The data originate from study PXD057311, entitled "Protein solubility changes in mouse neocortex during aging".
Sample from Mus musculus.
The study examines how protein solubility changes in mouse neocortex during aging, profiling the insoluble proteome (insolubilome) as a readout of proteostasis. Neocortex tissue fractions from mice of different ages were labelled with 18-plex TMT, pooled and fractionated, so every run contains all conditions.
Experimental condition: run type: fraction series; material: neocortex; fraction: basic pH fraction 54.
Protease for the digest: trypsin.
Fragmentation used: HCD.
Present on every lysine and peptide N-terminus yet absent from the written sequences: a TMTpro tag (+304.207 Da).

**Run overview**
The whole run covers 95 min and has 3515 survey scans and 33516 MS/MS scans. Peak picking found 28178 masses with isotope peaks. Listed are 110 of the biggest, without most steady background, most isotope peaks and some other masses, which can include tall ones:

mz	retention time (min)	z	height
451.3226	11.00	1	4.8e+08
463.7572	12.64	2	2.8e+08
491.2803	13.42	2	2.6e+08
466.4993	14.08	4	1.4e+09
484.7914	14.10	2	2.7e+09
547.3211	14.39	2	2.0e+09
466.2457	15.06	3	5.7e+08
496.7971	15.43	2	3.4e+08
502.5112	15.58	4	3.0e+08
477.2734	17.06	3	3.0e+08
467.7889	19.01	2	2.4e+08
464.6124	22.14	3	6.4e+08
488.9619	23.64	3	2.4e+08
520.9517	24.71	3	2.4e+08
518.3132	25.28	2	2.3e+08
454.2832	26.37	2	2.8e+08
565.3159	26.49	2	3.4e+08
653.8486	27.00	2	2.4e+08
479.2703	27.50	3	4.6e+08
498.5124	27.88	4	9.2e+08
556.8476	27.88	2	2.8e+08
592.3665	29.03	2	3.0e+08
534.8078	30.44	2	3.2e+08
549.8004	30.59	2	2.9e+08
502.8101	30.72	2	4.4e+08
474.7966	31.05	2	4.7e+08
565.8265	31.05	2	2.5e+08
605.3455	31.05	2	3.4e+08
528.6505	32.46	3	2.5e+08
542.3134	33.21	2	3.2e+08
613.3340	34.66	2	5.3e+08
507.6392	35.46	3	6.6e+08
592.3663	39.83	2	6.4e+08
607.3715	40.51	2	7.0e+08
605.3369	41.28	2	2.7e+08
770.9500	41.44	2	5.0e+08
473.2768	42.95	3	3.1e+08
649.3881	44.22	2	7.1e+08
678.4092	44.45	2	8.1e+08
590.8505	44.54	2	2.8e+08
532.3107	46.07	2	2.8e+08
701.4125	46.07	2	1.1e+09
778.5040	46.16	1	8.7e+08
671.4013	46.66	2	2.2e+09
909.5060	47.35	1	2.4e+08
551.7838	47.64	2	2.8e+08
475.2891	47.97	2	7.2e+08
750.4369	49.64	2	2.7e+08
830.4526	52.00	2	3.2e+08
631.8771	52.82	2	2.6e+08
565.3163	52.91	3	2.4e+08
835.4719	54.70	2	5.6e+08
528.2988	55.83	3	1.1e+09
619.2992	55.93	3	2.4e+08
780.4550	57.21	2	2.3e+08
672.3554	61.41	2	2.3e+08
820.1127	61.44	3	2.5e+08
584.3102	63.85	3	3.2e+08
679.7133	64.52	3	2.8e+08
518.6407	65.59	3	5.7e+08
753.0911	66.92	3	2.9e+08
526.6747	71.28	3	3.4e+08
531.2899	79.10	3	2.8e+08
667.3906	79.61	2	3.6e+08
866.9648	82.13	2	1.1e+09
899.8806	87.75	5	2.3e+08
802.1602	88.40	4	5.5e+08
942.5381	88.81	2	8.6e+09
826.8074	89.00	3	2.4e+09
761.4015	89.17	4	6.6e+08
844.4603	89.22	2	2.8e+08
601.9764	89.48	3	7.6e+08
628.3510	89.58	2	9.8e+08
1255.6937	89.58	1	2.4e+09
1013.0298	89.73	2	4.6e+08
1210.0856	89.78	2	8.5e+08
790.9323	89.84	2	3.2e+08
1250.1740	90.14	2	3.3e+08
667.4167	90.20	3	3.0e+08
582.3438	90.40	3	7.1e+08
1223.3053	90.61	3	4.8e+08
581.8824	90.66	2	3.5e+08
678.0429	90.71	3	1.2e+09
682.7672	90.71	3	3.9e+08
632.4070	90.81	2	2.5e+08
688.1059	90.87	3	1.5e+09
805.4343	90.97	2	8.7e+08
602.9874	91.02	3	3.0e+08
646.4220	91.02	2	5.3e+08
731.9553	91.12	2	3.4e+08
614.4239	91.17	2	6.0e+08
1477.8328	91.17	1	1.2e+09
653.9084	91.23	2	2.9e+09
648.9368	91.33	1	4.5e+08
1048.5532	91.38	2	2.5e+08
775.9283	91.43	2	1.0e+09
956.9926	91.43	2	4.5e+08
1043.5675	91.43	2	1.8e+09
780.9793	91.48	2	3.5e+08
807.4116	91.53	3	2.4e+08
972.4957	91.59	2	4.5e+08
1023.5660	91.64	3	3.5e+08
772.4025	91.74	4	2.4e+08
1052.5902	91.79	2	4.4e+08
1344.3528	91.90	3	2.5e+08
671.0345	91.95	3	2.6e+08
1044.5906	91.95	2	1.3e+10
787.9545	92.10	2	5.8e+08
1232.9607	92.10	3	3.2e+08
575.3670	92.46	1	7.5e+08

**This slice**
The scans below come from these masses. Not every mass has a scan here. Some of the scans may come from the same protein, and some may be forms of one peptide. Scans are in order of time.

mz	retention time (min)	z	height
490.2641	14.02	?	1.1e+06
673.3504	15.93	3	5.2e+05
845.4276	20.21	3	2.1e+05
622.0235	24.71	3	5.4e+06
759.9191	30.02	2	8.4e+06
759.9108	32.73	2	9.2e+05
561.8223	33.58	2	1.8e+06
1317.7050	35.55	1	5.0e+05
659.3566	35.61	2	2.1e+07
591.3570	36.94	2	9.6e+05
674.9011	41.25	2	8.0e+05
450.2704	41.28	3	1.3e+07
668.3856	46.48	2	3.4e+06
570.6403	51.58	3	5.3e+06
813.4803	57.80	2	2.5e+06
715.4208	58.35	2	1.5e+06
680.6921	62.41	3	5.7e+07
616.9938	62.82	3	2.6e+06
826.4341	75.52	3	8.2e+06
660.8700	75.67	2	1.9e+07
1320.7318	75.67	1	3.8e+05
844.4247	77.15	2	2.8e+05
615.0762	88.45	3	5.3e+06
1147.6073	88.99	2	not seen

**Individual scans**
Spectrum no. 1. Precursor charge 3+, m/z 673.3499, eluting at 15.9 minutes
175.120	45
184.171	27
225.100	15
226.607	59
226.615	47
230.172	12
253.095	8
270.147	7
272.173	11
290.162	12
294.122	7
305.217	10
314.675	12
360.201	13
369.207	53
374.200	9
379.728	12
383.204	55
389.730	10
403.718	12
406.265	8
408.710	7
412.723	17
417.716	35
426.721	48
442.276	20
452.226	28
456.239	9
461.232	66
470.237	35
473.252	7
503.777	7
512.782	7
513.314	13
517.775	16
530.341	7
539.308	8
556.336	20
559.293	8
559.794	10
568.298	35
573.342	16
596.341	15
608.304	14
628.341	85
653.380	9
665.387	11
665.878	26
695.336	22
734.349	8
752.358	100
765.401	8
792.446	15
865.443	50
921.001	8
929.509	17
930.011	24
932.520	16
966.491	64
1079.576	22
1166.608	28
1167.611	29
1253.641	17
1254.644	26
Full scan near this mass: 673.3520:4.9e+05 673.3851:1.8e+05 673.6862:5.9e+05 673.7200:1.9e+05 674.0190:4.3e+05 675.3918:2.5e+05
Labelled peaks:
ion	m/z
y1	175.120
y6	608.304
y7	695.336
y8	752.358
y9	865.443
y10	966.491
y11	1079.576
y12	1166.608
y13	1253.641
b1	442.276
b2	513.314
b3	628.341
b3++	314.675
b4	765.401
b4++	383.204
b5++	426.721
b6++	470.237
y8-H2O	734.349
b4-H2O++	374.200
b5-H2O++	417.716
b6-H2O++	461.232
b7-H2O++	517.775
b8-H2O++	568.298
int HS	225.100
int DH	253.095
whole tag	305.217
y12 iso1	1167.611
Top hit: HADHSSLTLGSGSSTTR
Confidence in the match: high
Lower-ranked matches: -

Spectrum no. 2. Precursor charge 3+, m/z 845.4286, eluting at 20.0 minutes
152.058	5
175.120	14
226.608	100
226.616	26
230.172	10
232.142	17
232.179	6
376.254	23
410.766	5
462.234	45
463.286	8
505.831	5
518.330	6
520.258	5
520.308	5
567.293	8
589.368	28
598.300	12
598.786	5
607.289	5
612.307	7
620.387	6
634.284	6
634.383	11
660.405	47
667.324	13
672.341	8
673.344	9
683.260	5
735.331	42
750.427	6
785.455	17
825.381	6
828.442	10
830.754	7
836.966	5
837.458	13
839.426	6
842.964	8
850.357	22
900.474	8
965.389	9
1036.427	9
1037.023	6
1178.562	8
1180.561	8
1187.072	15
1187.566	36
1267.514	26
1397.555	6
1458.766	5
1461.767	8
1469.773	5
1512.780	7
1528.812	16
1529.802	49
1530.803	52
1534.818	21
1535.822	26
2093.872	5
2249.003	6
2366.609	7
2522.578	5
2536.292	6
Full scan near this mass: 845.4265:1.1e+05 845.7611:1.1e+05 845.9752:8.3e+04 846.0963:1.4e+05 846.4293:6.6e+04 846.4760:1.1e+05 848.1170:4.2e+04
Labelled peaks:
ion	m/z
y1	175.120
y2	232.142
y4	462.234
y6	634.284
y7	735.331
y8	850.357
y9	965.389
y10	1036.427
y13	1267.514
b1	376.254
b4++	505.831
b6++	634.383
b11++	842.964
b12++	900.474
b15++	1037.023
precursor-H2O+++	839.426
Top hit: AKTTQEGSSADDTGDTEGR
Confidence in the match: high
Lower-ranked matches: -

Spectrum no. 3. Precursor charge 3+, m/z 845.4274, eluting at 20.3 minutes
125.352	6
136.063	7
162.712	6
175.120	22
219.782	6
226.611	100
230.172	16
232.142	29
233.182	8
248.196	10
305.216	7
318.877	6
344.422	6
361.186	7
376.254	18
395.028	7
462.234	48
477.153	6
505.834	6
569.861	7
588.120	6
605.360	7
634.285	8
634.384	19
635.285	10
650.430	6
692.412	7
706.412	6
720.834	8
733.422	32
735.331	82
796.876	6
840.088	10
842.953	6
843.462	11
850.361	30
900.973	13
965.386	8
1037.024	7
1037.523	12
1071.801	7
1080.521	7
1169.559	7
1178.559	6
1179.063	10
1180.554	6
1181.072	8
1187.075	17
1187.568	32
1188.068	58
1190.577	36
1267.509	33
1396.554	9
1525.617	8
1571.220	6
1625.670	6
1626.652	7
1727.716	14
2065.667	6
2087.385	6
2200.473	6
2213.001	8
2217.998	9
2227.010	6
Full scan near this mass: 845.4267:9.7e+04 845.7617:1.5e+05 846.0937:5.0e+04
Same precursor as scan 2 and at about the same time. Shared peaks include that scan's y1, y2, y4, y6, y7, y8, y9 and y13.
Labelled peaks:
ion	m/z
y1	175.120
y2	232.142
y3	361.186
y4	462.234
y6	634.285
y7	735.331
y8	850.361
y9	965.386
y13	1267.509
y14	1396.554
y16	1625.670
b1	376.254
b4++	505.834
b5++	569.861
b6++	634.384
b8++	706.412
b11++	842.953
b15++	1037.024
whole tag	305.216
b11++ iso1	843.462
b15++ iso1	1037.523
Top hit: AKTTQEGSSADDTGDTEGR
Confidence in the match: high
Lower-ranked matches: -

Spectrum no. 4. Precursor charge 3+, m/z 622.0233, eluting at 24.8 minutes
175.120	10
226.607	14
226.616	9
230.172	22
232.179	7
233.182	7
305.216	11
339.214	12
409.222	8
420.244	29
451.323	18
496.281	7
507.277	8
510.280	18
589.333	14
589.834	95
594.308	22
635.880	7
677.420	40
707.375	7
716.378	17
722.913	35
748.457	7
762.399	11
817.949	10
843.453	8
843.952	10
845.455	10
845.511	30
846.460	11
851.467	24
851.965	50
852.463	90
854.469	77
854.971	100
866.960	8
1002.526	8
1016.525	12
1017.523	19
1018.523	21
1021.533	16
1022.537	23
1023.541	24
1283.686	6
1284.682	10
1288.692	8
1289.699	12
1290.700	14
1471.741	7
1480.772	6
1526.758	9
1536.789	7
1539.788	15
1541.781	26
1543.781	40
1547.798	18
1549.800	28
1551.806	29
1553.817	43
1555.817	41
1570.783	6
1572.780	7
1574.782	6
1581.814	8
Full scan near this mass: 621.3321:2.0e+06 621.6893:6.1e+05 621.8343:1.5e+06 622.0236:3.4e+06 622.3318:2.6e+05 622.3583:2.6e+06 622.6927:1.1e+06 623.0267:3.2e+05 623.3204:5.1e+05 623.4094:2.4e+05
Labelled peaks:
ion	m/z
y1	451.323
y3	677.420
y3++	339.214
y4	748.457
y5	845.511
y9++	635.880
y11++	722.913
b1	420.244
b2	507.277
b3	594.308
b5	762.399
b7++	510.280
b11++	707.375
b7-NH3	1002.526
whole tag	305.216
Top hit: DSSPATRPAPEK
Confidence in the match: high
Lower-ranked matches: -

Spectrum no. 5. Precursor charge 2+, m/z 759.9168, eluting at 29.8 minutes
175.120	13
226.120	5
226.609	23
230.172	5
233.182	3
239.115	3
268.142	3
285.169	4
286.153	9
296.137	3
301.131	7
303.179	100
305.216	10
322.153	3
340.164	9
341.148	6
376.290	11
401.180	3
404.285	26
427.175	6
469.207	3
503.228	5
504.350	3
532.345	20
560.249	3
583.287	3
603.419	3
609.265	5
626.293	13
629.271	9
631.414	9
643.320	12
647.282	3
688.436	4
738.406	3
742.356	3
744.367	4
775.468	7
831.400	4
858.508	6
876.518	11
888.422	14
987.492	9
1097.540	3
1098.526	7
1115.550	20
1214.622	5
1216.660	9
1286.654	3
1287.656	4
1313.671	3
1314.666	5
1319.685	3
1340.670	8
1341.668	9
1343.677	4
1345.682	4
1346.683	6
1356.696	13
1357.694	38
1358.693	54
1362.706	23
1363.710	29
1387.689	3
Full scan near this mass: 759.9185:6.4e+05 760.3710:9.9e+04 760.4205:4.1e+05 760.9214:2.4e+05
Labelled peaks:
ion	m/z
y1	175.120
y2	303.179
y5	643.320
y6	744.367
y7	831.400
y8	888.422
y9	987.492
y10	1115.550
b1	404.285
b2	532.345
b3	631.414
b4	688.436
b5	775.468
b6	876.518
b9	1216.660
y2-H2O	285.169
y2-NH3	286.153
y3-NH3	401.180
y5-NH3	626.293
y10-H2O	1097.540
y10-NH3	1098.526
b6-H2O	858.508
a1	376.290
a2	504.350
a3	603.419
int PQ	226.120
int PQD	341.148
int PQDQ	469.207
whole tag	305.216
Top hit: VQVGSTPQDQR
Confidence in the match: high
Lower-ranked matches: -

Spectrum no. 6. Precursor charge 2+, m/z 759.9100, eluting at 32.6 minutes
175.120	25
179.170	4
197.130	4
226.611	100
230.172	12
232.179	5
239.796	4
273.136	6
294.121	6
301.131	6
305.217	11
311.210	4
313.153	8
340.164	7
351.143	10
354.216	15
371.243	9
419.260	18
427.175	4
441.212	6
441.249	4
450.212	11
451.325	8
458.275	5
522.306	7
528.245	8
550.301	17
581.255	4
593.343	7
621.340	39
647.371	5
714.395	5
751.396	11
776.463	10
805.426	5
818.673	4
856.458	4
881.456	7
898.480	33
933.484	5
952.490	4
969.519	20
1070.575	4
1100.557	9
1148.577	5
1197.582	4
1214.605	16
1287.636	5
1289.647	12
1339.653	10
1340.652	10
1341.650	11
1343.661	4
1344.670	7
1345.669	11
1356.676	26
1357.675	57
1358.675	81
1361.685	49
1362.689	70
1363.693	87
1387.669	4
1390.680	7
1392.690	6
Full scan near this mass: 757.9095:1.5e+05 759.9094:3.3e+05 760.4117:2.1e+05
Labelled peaks:
ion	m/z
y1	175.120
y3	371.243
y4	458.275
y6	714.395
y8	898.480
y9	969.519
y10	1100.557
b1	419.260
b2	550.301
b3	621.340
b5	805.426
b6	933.484
b8	1148.577
y3-NH3	354.216
y4-NH3	441.249
y8-NH3	881.456
y9-NH3	952.490
a2	522.306
a3	593.343
precursor-NH3++	751.396
int PSQ	313.153
int PSQQ	441.212
int PSQQS	528.245
whole tag	305.217
Top hit: NMAPSQQSPVR
Confidence in the match: high
Lower-ranked matches: -

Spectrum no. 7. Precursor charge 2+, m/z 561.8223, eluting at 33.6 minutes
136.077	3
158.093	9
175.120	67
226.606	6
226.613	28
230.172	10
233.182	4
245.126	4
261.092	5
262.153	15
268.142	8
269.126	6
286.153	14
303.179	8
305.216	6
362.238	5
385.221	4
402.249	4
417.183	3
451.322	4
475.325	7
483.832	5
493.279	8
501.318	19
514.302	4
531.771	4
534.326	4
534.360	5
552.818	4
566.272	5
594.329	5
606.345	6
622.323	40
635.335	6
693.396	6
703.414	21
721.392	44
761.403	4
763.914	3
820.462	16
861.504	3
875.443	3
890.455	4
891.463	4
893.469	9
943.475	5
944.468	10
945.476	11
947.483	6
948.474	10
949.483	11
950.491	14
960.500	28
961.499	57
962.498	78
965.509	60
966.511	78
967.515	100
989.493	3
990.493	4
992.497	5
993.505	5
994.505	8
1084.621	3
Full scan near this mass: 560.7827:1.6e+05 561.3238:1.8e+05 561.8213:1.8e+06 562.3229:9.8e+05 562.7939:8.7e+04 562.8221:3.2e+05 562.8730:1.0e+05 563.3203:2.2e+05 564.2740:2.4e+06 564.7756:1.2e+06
Labelled peaks:
ion	m/z
y1	175.120
y2	303.179
y3	402.249
y4	501.318
y6	761.403
b1	362.238
b2	493.279
b3	622.323
b4	721.392
b5	820.462
y1-NH3	158.093
y2-NH3	286.153
y3-NH3	385.221
a3	594.329
a4	693.396
precursor-H2O++	552.818
whole tag	305.216
Top hit: GMEVVQR
Confidence in the match: high
Lower-ranked matches: -

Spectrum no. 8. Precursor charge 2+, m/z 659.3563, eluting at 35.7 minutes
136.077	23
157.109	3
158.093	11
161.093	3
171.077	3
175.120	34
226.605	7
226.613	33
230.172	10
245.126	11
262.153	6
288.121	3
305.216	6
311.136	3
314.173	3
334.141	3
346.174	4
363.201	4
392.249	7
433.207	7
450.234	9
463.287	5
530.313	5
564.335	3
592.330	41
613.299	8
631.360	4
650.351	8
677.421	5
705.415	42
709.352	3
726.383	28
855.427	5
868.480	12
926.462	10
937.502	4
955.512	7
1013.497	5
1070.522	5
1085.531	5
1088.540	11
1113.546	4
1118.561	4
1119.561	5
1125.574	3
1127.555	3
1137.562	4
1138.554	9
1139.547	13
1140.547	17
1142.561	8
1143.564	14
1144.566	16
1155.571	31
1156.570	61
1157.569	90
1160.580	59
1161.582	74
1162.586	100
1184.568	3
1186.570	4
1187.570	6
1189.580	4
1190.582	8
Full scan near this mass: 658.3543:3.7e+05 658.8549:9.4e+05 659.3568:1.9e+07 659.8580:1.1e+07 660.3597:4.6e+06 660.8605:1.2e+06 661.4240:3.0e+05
Labelled peaks:
ion	m/z
y1	175.120
y2	262.153
y3	363.201
y4	450.234
y5	613.299
y6	726.383
y7	855.427
y8	926.462
b1	392.249
b2	463.287
b3	592.330
b4	705.415
b5	868.480
b6	955.512
y1-H2O	157.109
y1-NH3	158.093
y2-NH3	245.126
y3-NH3	346.174
y4-NH3	433.207
y6-NH3	709.352
b6-H2O	937.502
b8-H2O	1125.574
a3	564.335
a4	677.421
precursor-H2O++	650.351
int AEL	314.173
Imm-Y	136.077
whole tag	305.216
Top hit: SAELYSTSR
Confidence in the match: high
Lower-ranked matches: -

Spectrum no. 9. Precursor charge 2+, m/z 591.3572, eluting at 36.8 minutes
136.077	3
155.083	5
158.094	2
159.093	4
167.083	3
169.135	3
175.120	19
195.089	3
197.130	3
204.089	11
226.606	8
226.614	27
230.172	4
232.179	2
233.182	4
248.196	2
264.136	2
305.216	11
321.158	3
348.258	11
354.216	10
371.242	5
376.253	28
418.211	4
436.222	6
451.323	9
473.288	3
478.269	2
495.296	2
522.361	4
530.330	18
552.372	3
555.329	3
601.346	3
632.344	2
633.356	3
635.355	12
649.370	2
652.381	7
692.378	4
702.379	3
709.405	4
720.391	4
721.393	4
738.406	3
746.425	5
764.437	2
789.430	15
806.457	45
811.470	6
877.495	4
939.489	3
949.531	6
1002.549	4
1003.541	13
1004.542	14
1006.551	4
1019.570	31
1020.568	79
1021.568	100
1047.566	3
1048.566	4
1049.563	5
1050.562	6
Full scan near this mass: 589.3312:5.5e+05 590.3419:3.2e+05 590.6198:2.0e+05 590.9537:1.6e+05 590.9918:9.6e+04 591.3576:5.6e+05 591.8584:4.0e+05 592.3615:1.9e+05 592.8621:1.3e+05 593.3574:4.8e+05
Labelled peaks:
ion	m/z
y1	175.120
y3	371.242
y5	555.329
y6	652.381
y7	709.405
y8	806.457
b1	376.253
b3	530.330
b6	811.470
y1-NH3	158.094
y3-NH3	354.216
y6-NH3	635.355
y7-NH3	692.378
y8-NH3	789.430
a1	348.258
int PGPPS	436.222
int PPSPV	478.269
whole tag	305.216
Top hit: APGPPSPVR
Confidence in the match: high
Lower-ranked matches: -

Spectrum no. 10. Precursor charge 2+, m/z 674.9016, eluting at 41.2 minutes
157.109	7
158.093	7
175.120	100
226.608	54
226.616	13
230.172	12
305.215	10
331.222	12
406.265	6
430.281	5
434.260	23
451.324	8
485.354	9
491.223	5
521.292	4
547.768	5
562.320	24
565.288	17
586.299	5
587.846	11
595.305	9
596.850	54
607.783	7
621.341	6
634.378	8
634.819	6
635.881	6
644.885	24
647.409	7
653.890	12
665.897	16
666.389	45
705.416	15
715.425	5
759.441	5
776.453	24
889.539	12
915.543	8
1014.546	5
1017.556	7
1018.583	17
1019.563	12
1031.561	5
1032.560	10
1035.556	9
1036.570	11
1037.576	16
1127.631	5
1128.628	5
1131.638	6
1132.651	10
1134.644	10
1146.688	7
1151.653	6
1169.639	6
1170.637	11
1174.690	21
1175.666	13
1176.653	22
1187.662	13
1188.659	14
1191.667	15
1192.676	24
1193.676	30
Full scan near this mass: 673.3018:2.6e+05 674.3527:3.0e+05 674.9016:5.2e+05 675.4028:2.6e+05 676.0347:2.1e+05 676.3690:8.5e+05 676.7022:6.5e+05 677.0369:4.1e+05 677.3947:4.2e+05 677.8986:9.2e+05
Labelled peaks:
ion	m/z
y1	175.120
y2	331.222
y6	715.425
y8	915.543
b1	434.260
b2	521.292
b3	634.378
b4	705.416
b5	776.453
b6	889.539
b7	1018.583
b8	1174.690
b8++	587.846
y1-H2O	157.109
y1-NH3	158.093
a1	406.265
a8	1146.688
precursor-H2O++	665.897
precursor-NH3++	666.389
whole tag	305.215
Top hit: ESLAAIERR
Confidence in the match: high
Lower-ranked matches: -

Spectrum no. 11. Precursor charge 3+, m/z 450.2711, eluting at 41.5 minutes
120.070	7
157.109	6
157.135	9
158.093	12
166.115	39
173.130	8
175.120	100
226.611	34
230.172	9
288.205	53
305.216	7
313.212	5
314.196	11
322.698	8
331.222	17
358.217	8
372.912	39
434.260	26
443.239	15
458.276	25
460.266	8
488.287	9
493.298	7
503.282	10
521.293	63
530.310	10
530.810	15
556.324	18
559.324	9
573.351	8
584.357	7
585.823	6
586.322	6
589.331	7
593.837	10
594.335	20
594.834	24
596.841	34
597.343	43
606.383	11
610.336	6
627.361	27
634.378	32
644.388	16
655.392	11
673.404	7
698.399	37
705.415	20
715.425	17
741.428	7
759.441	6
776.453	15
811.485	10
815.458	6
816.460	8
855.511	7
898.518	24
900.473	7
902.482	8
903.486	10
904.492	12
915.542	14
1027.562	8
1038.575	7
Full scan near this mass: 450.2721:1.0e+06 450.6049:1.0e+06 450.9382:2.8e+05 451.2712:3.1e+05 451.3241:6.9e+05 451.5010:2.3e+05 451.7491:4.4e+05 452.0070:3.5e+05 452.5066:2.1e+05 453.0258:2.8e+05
The same neutral mass as scan 10, at another charge and at about the same time. Shared peaks include scan 10's b2, b3, b4, b5, y1, y2, y6 and y8.
Labelled peaks:
ion	m/z
y1	175.120
y2	331.222
y2++	166.115
y3	460.266
y4	573.351
y5	644.388
y5++	322.698
y6	715.425
y6++	358.217
y8	915.542
y8++	458.276
b1	434.260
b2	521.293
b3	634.378
b4	705.415
b5	776.453
y1-H2O	157.109
y1-NH3	158.093
y2-H2O	313.212
y2-NH3	314.196
y3-NH3	443.239
y4-NH3	556.324
y5-NH3	627.361
y6-NH3	698.399
y7-NH3	811.485
y8-NH3	898.518
b2-H2O	503.282
a2	493.298
a3	606.383
whole tag	305.216
Top hit: ESLAAIERR
Confidence in the match: high
Lower-ranked matches: -

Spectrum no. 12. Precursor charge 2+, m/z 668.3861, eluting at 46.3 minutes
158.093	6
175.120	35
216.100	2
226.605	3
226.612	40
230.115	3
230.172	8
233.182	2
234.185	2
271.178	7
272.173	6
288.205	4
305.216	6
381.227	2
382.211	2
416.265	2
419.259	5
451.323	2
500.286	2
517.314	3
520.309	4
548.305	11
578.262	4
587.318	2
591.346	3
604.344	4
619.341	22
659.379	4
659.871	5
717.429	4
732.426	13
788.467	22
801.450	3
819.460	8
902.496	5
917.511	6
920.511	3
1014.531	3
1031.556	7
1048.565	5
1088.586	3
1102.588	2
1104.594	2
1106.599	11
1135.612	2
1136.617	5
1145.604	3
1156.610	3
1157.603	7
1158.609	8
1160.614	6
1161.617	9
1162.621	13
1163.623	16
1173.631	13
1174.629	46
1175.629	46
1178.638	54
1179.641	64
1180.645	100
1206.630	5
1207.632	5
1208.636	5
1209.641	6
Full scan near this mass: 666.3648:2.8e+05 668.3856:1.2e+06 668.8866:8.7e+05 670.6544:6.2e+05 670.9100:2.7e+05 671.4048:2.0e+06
Labelled peaks:
ion	m/z
y1	175.120
y2	288.205
y3	416.265
y4	517.314
y5	604.344
y6	717.429
y7	788.467
y8	917.511
b1	419.259
b2	548.305
b3	619.341
b4	732.426
b5	819.460
b6	920.511
b7	1048.565
y1-NH3	158.093
y2-NH3	271.178
y4-NH3	500.286
y5-NH3	587.318
b5-H2O	801.450
b6-H2O	902.496
a2	520.309
a3	591.346
precursor-H2O++	659.379
precursor-NH3++	659.871
whole tag	305.216
Top hit: NEALSTQLR
Confidence in the match: high
Lower-ranked matches: -

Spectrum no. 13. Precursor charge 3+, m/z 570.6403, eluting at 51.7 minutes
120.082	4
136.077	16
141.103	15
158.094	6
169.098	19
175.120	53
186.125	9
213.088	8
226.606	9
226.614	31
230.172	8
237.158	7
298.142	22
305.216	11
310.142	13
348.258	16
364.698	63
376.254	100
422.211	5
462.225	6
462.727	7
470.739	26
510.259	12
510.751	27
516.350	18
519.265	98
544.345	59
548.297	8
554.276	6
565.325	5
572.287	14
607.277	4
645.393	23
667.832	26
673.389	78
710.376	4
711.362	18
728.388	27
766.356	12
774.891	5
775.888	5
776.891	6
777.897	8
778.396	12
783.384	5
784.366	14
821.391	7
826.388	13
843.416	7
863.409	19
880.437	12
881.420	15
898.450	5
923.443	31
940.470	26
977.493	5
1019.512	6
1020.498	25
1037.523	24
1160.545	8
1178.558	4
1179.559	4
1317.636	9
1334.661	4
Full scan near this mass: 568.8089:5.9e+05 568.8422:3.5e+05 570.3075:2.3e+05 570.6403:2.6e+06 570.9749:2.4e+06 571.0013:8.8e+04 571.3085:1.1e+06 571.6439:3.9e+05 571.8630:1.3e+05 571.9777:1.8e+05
Labelled peaks:
ion	m/z
y1	175.120
y4	565.325
y5	728.388
y5++	364.698
y6	843.416
y6++	422.211
y7	940.470
y7++	470.739
y8	1037.523
y8++	519.265
y11	1334.661
y11++	667.832
b1	376.254
b3	544.345
b4	673.389
y1-NH3	158.094
y4-NH3	548.297
y5-H2O	710.376
y5-NH3	711.362
y6-NH3	826.388
y7-NH3	923.443
y7-NH3++	462.225
y8-H2O	1019.512
y8-NH3	1020.498
y8-H2O++	510.259
y8-NH3++	510.751
y11-NH3	1317.636
a1	348.258
a3	516.350
a4	645.393
int PA-CO	141.103
int PA	169.098
int PD	213.088
int PAE	298.142
int PPD	310.142
int YSFR	554.276
int PAEPPD	607.277
int PDYSFR	766.356
Imm-F	120.082
Imm-Y	136.077
whole tag	305.216
y7-NH3++ iso1	462.727
Top hit: APAEPPDYSFRR
Confidence in the match: high
Lower-ranked matches: -

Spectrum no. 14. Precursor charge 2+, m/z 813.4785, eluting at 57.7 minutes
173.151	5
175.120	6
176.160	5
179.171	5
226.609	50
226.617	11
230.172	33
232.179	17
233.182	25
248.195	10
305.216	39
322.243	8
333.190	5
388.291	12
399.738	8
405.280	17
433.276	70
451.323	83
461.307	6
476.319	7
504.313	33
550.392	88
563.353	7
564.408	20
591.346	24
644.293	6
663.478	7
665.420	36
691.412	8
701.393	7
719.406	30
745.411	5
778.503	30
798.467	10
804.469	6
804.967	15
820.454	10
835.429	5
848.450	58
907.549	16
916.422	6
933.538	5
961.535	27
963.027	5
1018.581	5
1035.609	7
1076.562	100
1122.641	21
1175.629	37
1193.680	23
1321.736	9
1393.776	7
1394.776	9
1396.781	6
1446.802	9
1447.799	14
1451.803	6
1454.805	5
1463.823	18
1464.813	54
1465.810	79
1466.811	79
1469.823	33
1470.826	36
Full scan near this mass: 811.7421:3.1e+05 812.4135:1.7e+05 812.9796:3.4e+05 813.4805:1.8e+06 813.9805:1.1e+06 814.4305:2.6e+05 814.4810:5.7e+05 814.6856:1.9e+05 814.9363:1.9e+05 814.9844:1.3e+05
Labelled peaks:
ion	m/z
y1	451.323
y2	550.392
y3	665.420
y4	778.503
y5	907.549
y6	1035.609
y7	1122.641
y8	1193.680
b1	433.276
b2	504.313
b3	591.346
b4	719.406
b5	848.450
b6	961.535
b7	1076.562
b8	1175.629
y6-NH3	1018.581
b4-H2O	701.393
a1	405.280
a2	476.319
a3	563.353
a4	691.412
a5	820.454
a6	933.538
precursor-H2O++	804.469
precursor-NH3++	804.967
whole tag	305.216
Top hit: QASQELDVK
Confidence in the match: high
Lower-ranked matches: -

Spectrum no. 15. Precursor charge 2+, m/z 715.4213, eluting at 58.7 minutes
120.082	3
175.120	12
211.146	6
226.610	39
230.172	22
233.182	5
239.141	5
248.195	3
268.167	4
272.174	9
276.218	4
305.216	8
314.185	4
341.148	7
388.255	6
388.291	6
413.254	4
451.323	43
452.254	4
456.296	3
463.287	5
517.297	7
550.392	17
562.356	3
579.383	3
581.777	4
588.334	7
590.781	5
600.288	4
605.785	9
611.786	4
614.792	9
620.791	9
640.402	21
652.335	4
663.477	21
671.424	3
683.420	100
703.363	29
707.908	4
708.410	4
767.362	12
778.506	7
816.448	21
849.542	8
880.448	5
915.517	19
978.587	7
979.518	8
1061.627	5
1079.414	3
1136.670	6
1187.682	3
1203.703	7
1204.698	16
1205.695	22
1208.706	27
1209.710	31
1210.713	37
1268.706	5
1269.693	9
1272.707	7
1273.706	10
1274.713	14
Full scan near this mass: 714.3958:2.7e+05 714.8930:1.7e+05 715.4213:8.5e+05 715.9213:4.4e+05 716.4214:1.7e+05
Labelled peaks:
ion	m/z
y1	451.323
y2	550.392
y3	663.477
y4	778.506
y5	849.542
y6	978.587
b1	452.254
b3	652.335
b4	767.362
b5	880.448
b6	979.518
b2-CH4SO	517.297
b3-CH4SO	588.334
b4-CH4SO	703.363
b5-CH4SO	816.448
b6-CH4SO	915.517
precursor-CH4SO++	683.420
whole tag	305.216
Top hit: M(ox)EADLVK
Confidence in the match: high
Lower-ranked matches: -

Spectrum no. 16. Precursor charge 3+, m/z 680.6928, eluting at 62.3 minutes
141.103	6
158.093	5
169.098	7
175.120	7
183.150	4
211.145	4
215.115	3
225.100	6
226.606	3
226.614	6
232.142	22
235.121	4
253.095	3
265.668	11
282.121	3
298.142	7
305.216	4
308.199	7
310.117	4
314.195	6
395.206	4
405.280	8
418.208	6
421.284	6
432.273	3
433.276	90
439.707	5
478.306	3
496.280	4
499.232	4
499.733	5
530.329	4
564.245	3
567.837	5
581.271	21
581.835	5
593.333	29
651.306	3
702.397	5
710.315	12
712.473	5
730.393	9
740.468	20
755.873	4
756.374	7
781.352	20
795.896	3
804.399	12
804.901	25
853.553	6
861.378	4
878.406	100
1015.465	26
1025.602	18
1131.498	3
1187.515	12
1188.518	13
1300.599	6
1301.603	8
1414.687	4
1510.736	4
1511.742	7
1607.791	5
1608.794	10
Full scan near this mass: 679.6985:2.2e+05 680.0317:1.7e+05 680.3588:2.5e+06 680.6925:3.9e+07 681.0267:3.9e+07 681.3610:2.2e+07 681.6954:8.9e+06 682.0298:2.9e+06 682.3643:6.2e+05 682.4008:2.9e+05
Labelled peaks:
ion	m/z
y1	175.120
y2	232.142
y4	418.208
y5	581.271
y6	710.315
y7	781.352
y8	878.406
y8++	439.707
y9	1015.465
y11	1187.515
y12	1300.599
y14	1510.736
y14++	755.873
y15	1607.791
y15++	804.399
b1	433.276
b2	530.329
b4	740.468
b5	853.553
b7	1025.602
b8++	581.835
y1-NH3	158.093
y2-NH3	215.115
y5-NH3	564.245
y8-NH3	861.378
y9-H2O++	499.232
a1	405.280
a4	712.473
int PA-CO	141.103
int PA	169.098
int PL-CO	183.150
int PL	211.145
int DH-CO	225.100
int HP	235.121
int DH	253.095
int PAE	298.142
int PPL	308.199
int GDH	310.117
int PPLL	421.284
int PPLLG	478.306
int PLLGD	496.280
int PPLLGD	593.333
whole tag	305.216
y9-H2O++ iso1	499.733
y14++ iso1	756.374
y11 iso1	1188.518
y12 iso1	1301.603
y14 iso1	1511.742
Top hit: QPPLLGDHPAEYGEGR
Confidence in the match: high
Lower-ranked matches: -

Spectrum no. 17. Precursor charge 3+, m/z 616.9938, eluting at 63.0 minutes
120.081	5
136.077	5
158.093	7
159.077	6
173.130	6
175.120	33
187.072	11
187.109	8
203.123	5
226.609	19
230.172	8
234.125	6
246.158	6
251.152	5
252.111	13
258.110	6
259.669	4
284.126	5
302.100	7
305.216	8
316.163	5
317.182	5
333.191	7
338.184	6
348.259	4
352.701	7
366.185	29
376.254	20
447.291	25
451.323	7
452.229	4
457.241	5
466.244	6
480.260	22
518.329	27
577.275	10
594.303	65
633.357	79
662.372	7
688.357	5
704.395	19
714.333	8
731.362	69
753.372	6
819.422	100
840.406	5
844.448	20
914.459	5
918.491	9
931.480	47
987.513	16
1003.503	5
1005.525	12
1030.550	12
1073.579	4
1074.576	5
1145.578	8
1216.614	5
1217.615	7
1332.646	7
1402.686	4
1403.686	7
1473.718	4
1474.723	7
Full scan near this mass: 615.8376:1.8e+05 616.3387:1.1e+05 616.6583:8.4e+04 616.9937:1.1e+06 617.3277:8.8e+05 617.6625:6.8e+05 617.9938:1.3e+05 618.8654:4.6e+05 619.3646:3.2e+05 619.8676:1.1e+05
Labelled peaks:
ion	m/z
y1	175.120
y2	246.158
y3	333.191
y4	480.260
y5	594.303
y6	731.362
y6++	366.185
y7	844.448
y8	931.480
y8++	466.244
y9	1030.550
y10	1145.578
y11	1216.614
y13	1402.686
y14	1473.718
b1	376.254
b2	447.291
b3	518.329
b4	633.357
b5	704.395
b6	819.422
b7	918.491
b8	1005.525
y1-NH3	158.093
y3-NH3	316.163
y5-NH3	577.275
y6-NH3	714.333
y8-NH3	914.459
y8-H2O++	457.241
b8-H2O	987.513
a1	348.259
int SA	159.077
int AD	187.072
int VS	187.109
int LH	251.152
int HN	252.111
int AAD	258.110
int DAD	302.100
int SLH	338.184
int SLHN	452.229
Imm-F	120.081
whole tag	305.216
y11 iso1	1217.615
y14 iso1	1474.723
Top hit: AAADADVSLHNFSAR
Confidence in the match: high
Lower-ranked matches: -

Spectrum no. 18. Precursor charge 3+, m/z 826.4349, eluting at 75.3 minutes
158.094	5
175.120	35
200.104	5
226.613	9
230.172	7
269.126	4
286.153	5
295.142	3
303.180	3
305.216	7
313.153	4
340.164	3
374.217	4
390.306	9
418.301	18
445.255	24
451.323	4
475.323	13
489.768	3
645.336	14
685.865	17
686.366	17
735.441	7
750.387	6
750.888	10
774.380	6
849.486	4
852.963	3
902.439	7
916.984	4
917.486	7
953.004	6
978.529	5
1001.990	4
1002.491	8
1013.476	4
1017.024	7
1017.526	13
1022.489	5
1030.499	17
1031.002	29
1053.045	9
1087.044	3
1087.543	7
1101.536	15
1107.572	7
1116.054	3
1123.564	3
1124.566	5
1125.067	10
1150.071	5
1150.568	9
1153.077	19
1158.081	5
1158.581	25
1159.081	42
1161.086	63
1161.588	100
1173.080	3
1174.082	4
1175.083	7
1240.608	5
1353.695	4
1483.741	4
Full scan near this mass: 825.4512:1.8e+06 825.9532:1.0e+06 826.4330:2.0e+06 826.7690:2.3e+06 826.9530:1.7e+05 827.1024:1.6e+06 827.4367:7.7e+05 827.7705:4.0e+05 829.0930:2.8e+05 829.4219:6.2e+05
Labelled peaks:
ion	m/z
y1	175.120
y2	303.180
y3	374.217
y4	445.255
y6	645.336
y7	774.380
y8	902.439
y9	1030.499
y10	1101.536
y12++	685.865
y13++	750.387
y17++	1001.990
b1	418.301
b2	475.323
b4	735.441
b5	849.486
b6	978.529
b7	1107.572
b13++	916.984
b15++	1017.024
y1-NH3	158.094
y2-NH3	286.153
y9-NH3	1013.476
y11-NH3	1240.608
y12-NH3	1353.695
a1	390.306
whole tag	305.216
y12++ iso1	686.366
y13++ iso1	750.888
b13++ iso1	917.486
y17++ iso1	1002.491
b15++ iso1	1017.526
Top hit: LGPYNEELRAQQEAEAAQR
Confidence in the match: high
Lower-ranked matches: -

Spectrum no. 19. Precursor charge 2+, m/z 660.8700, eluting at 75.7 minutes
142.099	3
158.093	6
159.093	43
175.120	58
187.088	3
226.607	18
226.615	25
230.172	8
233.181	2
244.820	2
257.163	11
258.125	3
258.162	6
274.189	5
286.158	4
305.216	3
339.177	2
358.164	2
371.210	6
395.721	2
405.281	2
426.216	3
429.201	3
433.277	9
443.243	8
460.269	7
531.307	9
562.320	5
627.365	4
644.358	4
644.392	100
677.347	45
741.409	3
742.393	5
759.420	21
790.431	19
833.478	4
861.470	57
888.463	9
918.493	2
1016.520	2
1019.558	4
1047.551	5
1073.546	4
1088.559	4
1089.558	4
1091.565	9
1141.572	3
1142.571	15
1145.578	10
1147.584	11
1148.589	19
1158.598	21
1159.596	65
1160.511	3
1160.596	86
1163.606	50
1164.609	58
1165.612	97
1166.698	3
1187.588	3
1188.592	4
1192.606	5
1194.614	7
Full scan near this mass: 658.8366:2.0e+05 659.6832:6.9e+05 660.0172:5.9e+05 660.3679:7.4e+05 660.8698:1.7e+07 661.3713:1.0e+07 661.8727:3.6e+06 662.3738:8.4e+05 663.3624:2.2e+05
Labelled peaks:
ion	m/z
y1	175.120
y2	274.189
y3	460.269
y4	531.307
y5	644.392
y6	759.420
y7	888.463
b1	433.277
b2	562.320
b3	677.347
b4	790.431
b5	861.470
b6	1047.551
y1-NH3	158.093
y2-NH3	257.163
y3-NH3	443.243
y5-NH3	627.365
y6-H2O	741.409
y6-NH3	742.393
y6-H2O++	371.210
a1	405.281
a5	833.478
a6	1019.558
int AW	258.125
int WV-CO	258.162
int WV	286.158
int EDL	358.164
int EDLA	429.201
Imm-W	159.093
whole tag	305.216
Top hit: QEDLAWVR
Confidence in the match: high
Lower-ranked matches: -

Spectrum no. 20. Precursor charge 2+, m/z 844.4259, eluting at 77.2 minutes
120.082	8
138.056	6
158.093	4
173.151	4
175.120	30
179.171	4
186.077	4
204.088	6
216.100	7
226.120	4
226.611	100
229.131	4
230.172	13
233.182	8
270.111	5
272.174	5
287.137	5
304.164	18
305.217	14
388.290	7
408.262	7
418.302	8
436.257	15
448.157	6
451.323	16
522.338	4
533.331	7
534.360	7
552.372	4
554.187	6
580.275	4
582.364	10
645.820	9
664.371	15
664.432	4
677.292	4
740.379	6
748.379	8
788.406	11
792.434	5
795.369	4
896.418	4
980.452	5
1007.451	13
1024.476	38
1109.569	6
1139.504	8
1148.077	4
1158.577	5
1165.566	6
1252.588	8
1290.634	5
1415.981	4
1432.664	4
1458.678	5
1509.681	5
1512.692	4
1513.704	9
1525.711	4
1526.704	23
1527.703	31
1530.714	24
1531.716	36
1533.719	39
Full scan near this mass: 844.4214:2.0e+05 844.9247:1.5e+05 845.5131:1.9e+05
Labelled peaks:
ion	m/z
y1	175.120
y2	304.164
y4	580.275
y6	795.369
y7	896.418
y8	1024.476
y9	1139.504
y10	1252.588
b1	436.257
b3	664.371
b4	792.434
y1-NH3	158.093
y2-NH3	287.137
y5-NH3	677.292
y8-NH3	1007.451
a1	408.262
Imm-F	120.082
whole tag	305.217
Top hit: MLDQTTNFEER
Confidence in the match: high
Lower-ranked matches: -

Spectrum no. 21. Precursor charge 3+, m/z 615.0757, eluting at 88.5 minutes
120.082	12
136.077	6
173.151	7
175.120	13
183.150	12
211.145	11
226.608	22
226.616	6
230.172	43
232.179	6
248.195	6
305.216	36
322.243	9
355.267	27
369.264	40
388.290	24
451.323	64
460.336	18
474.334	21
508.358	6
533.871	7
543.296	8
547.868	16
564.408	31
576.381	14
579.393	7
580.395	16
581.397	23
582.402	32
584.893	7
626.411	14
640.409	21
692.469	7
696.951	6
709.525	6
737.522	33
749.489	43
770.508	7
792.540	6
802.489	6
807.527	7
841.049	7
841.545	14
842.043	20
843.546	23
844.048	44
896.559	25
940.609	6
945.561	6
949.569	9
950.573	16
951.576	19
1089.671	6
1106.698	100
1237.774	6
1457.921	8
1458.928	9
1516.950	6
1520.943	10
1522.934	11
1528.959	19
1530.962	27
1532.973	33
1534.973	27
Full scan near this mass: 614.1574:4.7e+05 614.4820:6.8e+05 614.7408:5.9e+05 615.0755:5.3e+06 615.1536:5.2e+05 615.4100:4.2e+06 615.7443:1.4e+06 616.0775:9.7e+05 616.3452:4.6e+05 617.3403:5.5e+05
Labelled peaks:
ion	m/z
y1	451.323
y2	564.408
y3	692.469
y4	749.489
y5	896.559
y7	1106.698
b1	737.522
b1++	369.264
b3++	474.334
b4++	547.868
b5++	576.381
b6++	640.409
b7++	696.951
y7-NH3	1089.671
a1	709.525
int PLFGQ	543.296
Imm-F	120.082
whole tag	305.216
Top hit: KPLFGQLK
Confidence in the match: high
Lower-ranked matches: -

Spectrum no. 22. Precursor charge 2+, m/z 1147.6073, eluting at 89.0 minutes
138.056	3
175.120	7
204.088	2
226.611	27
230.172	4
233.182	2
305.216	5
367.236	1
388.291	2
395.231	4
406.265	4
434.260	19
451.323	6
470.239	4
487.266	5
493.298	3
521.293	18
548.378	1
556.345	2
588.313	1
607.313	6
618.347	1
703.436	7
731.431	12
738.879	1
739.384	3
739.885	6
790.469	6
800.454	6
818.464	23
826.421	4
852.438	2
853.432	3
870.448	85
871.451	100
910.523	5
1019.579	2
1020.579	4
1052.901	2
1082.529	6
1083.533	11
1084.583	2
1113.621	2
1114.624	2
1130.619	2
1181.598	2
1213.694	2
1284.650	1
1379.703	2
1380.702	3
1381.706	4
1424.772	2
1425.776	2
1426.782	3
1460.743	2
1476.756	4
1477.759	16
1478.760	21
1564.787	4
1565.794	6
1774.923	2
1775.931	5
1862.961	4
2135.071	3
Labelled peaks:
ion	m/z
y1	175.120
y5	487.266
y6	588.313
y10	870.448
y12	1082.529
y13	1181.598
y15	1379.703
y16	1476.756
y16++	738.879
b1	434.260
b2	521.293
b3	618.347
b4	731.431
b5	818.464
b8	1113.621
b11	1424.772
y5-NH3	470.239
y10-H2O	852.438
b5-H2O	800.454
a1	406.265
a2	493.298
a4	703.436
a5	790.469
int PLSP	395.231
int PPTVPD	607.313
whole tag	305.216
b8 iso1	1114.624
y15 iso1	1380.702
y15 iso2	1381.706
b11 iso1	1425.776
b11 iso2	1426.782
Top hit: ESPLSPPTVPDPGGATPGSAR
Confidence in the match: high
Lower-ranked matches: -

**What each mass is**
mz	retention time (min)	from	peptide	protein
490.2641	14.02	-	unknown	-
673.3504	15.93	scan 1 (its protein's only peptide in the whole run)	HADHSSLTLGSGSSTTR	Huwe1 (rests on one peptide)
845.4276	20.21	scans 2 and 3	AKTTQEGSSADDTGDTEGR	Atrx
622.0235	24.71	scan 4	DSSPATRPAPEK	Cep170b
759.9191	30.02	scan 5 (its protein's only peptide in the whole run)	VQVGSTPQDQR	Smpd3 (rests on one peptide)
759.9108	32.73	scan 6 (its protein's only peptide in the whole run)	NMAPSQQSPVR	Abi2 (rests on one peptide)
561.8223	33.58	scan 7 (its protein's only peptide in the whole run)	GMEVVQR	Ppwd1 (rests on one peptide)
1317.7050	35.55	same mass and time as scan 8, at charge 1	SAELYSTSR	Cep170b
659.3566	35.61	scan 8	SAELYSTSR	Cep170b
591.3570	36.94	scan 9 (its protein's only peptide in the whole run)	APGPPSPVR	Iqsec2 (rests on one peptide)
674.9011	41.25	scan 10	ESLAAIERR	Scn1a
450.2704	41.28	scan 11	ESLAAIERR	Scn1a
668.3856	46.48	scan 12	NEALSTQLR	Qars1
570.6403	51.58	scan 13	APAEPPDYSFRR	Cep170b
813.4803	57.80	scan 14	QASQELDVK	Atrx
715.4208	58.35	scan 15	M(ox)EADLVK	Qars1
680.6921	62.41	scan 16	QPPLLGDHPAEYGEGR	Hnrnpl
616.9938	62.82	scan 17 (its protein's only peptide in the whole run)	AAADADVSLHNFSAR	Psmg4 (rests on one peptide)
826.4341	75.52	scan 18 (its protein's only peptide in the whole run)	LGPYNEELRAQQEAEAAQR	Tbcb (rests on one peptide)
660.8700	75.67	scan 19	QEDLAWVR	Cep170b
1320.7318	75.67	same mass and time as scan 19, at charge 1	QEDLAWVR	Cep170b
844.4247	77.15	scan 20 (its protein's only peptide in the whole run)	MLDQTTNFEER	Smtn (rests on one peptide)
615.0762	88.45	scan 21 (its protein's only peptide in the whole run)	KPLFGQLK	Mtmr12 (rests on one peptide)
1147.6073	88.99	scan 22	ESPLSPPTVPDPGGATPGSAR	Cep170b

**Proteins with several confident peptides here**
- Scans 2, 3 and 14: 2 peptides of Transcriptional regulator ATRX (Atrx, Q61687). These scans cover residues 847-865 and 2360-2368 of its 2476 residues.
- Scans 4, 8, 13, 19 and 22: 5 peptides of Centrosomal protein of 170 kDa protein B (Cep170b, Q80U49). These scans cover residues 210-221, 508-519, 764-771, 977-997 and 1186-1194 of its 1574 residues.
- Scans 12 and 15: 2 peptides of Glutamine--tRNA ligase (Qars1, Q8BML9). These scans cover residues 26-34 and 181-187 of its 775 residues.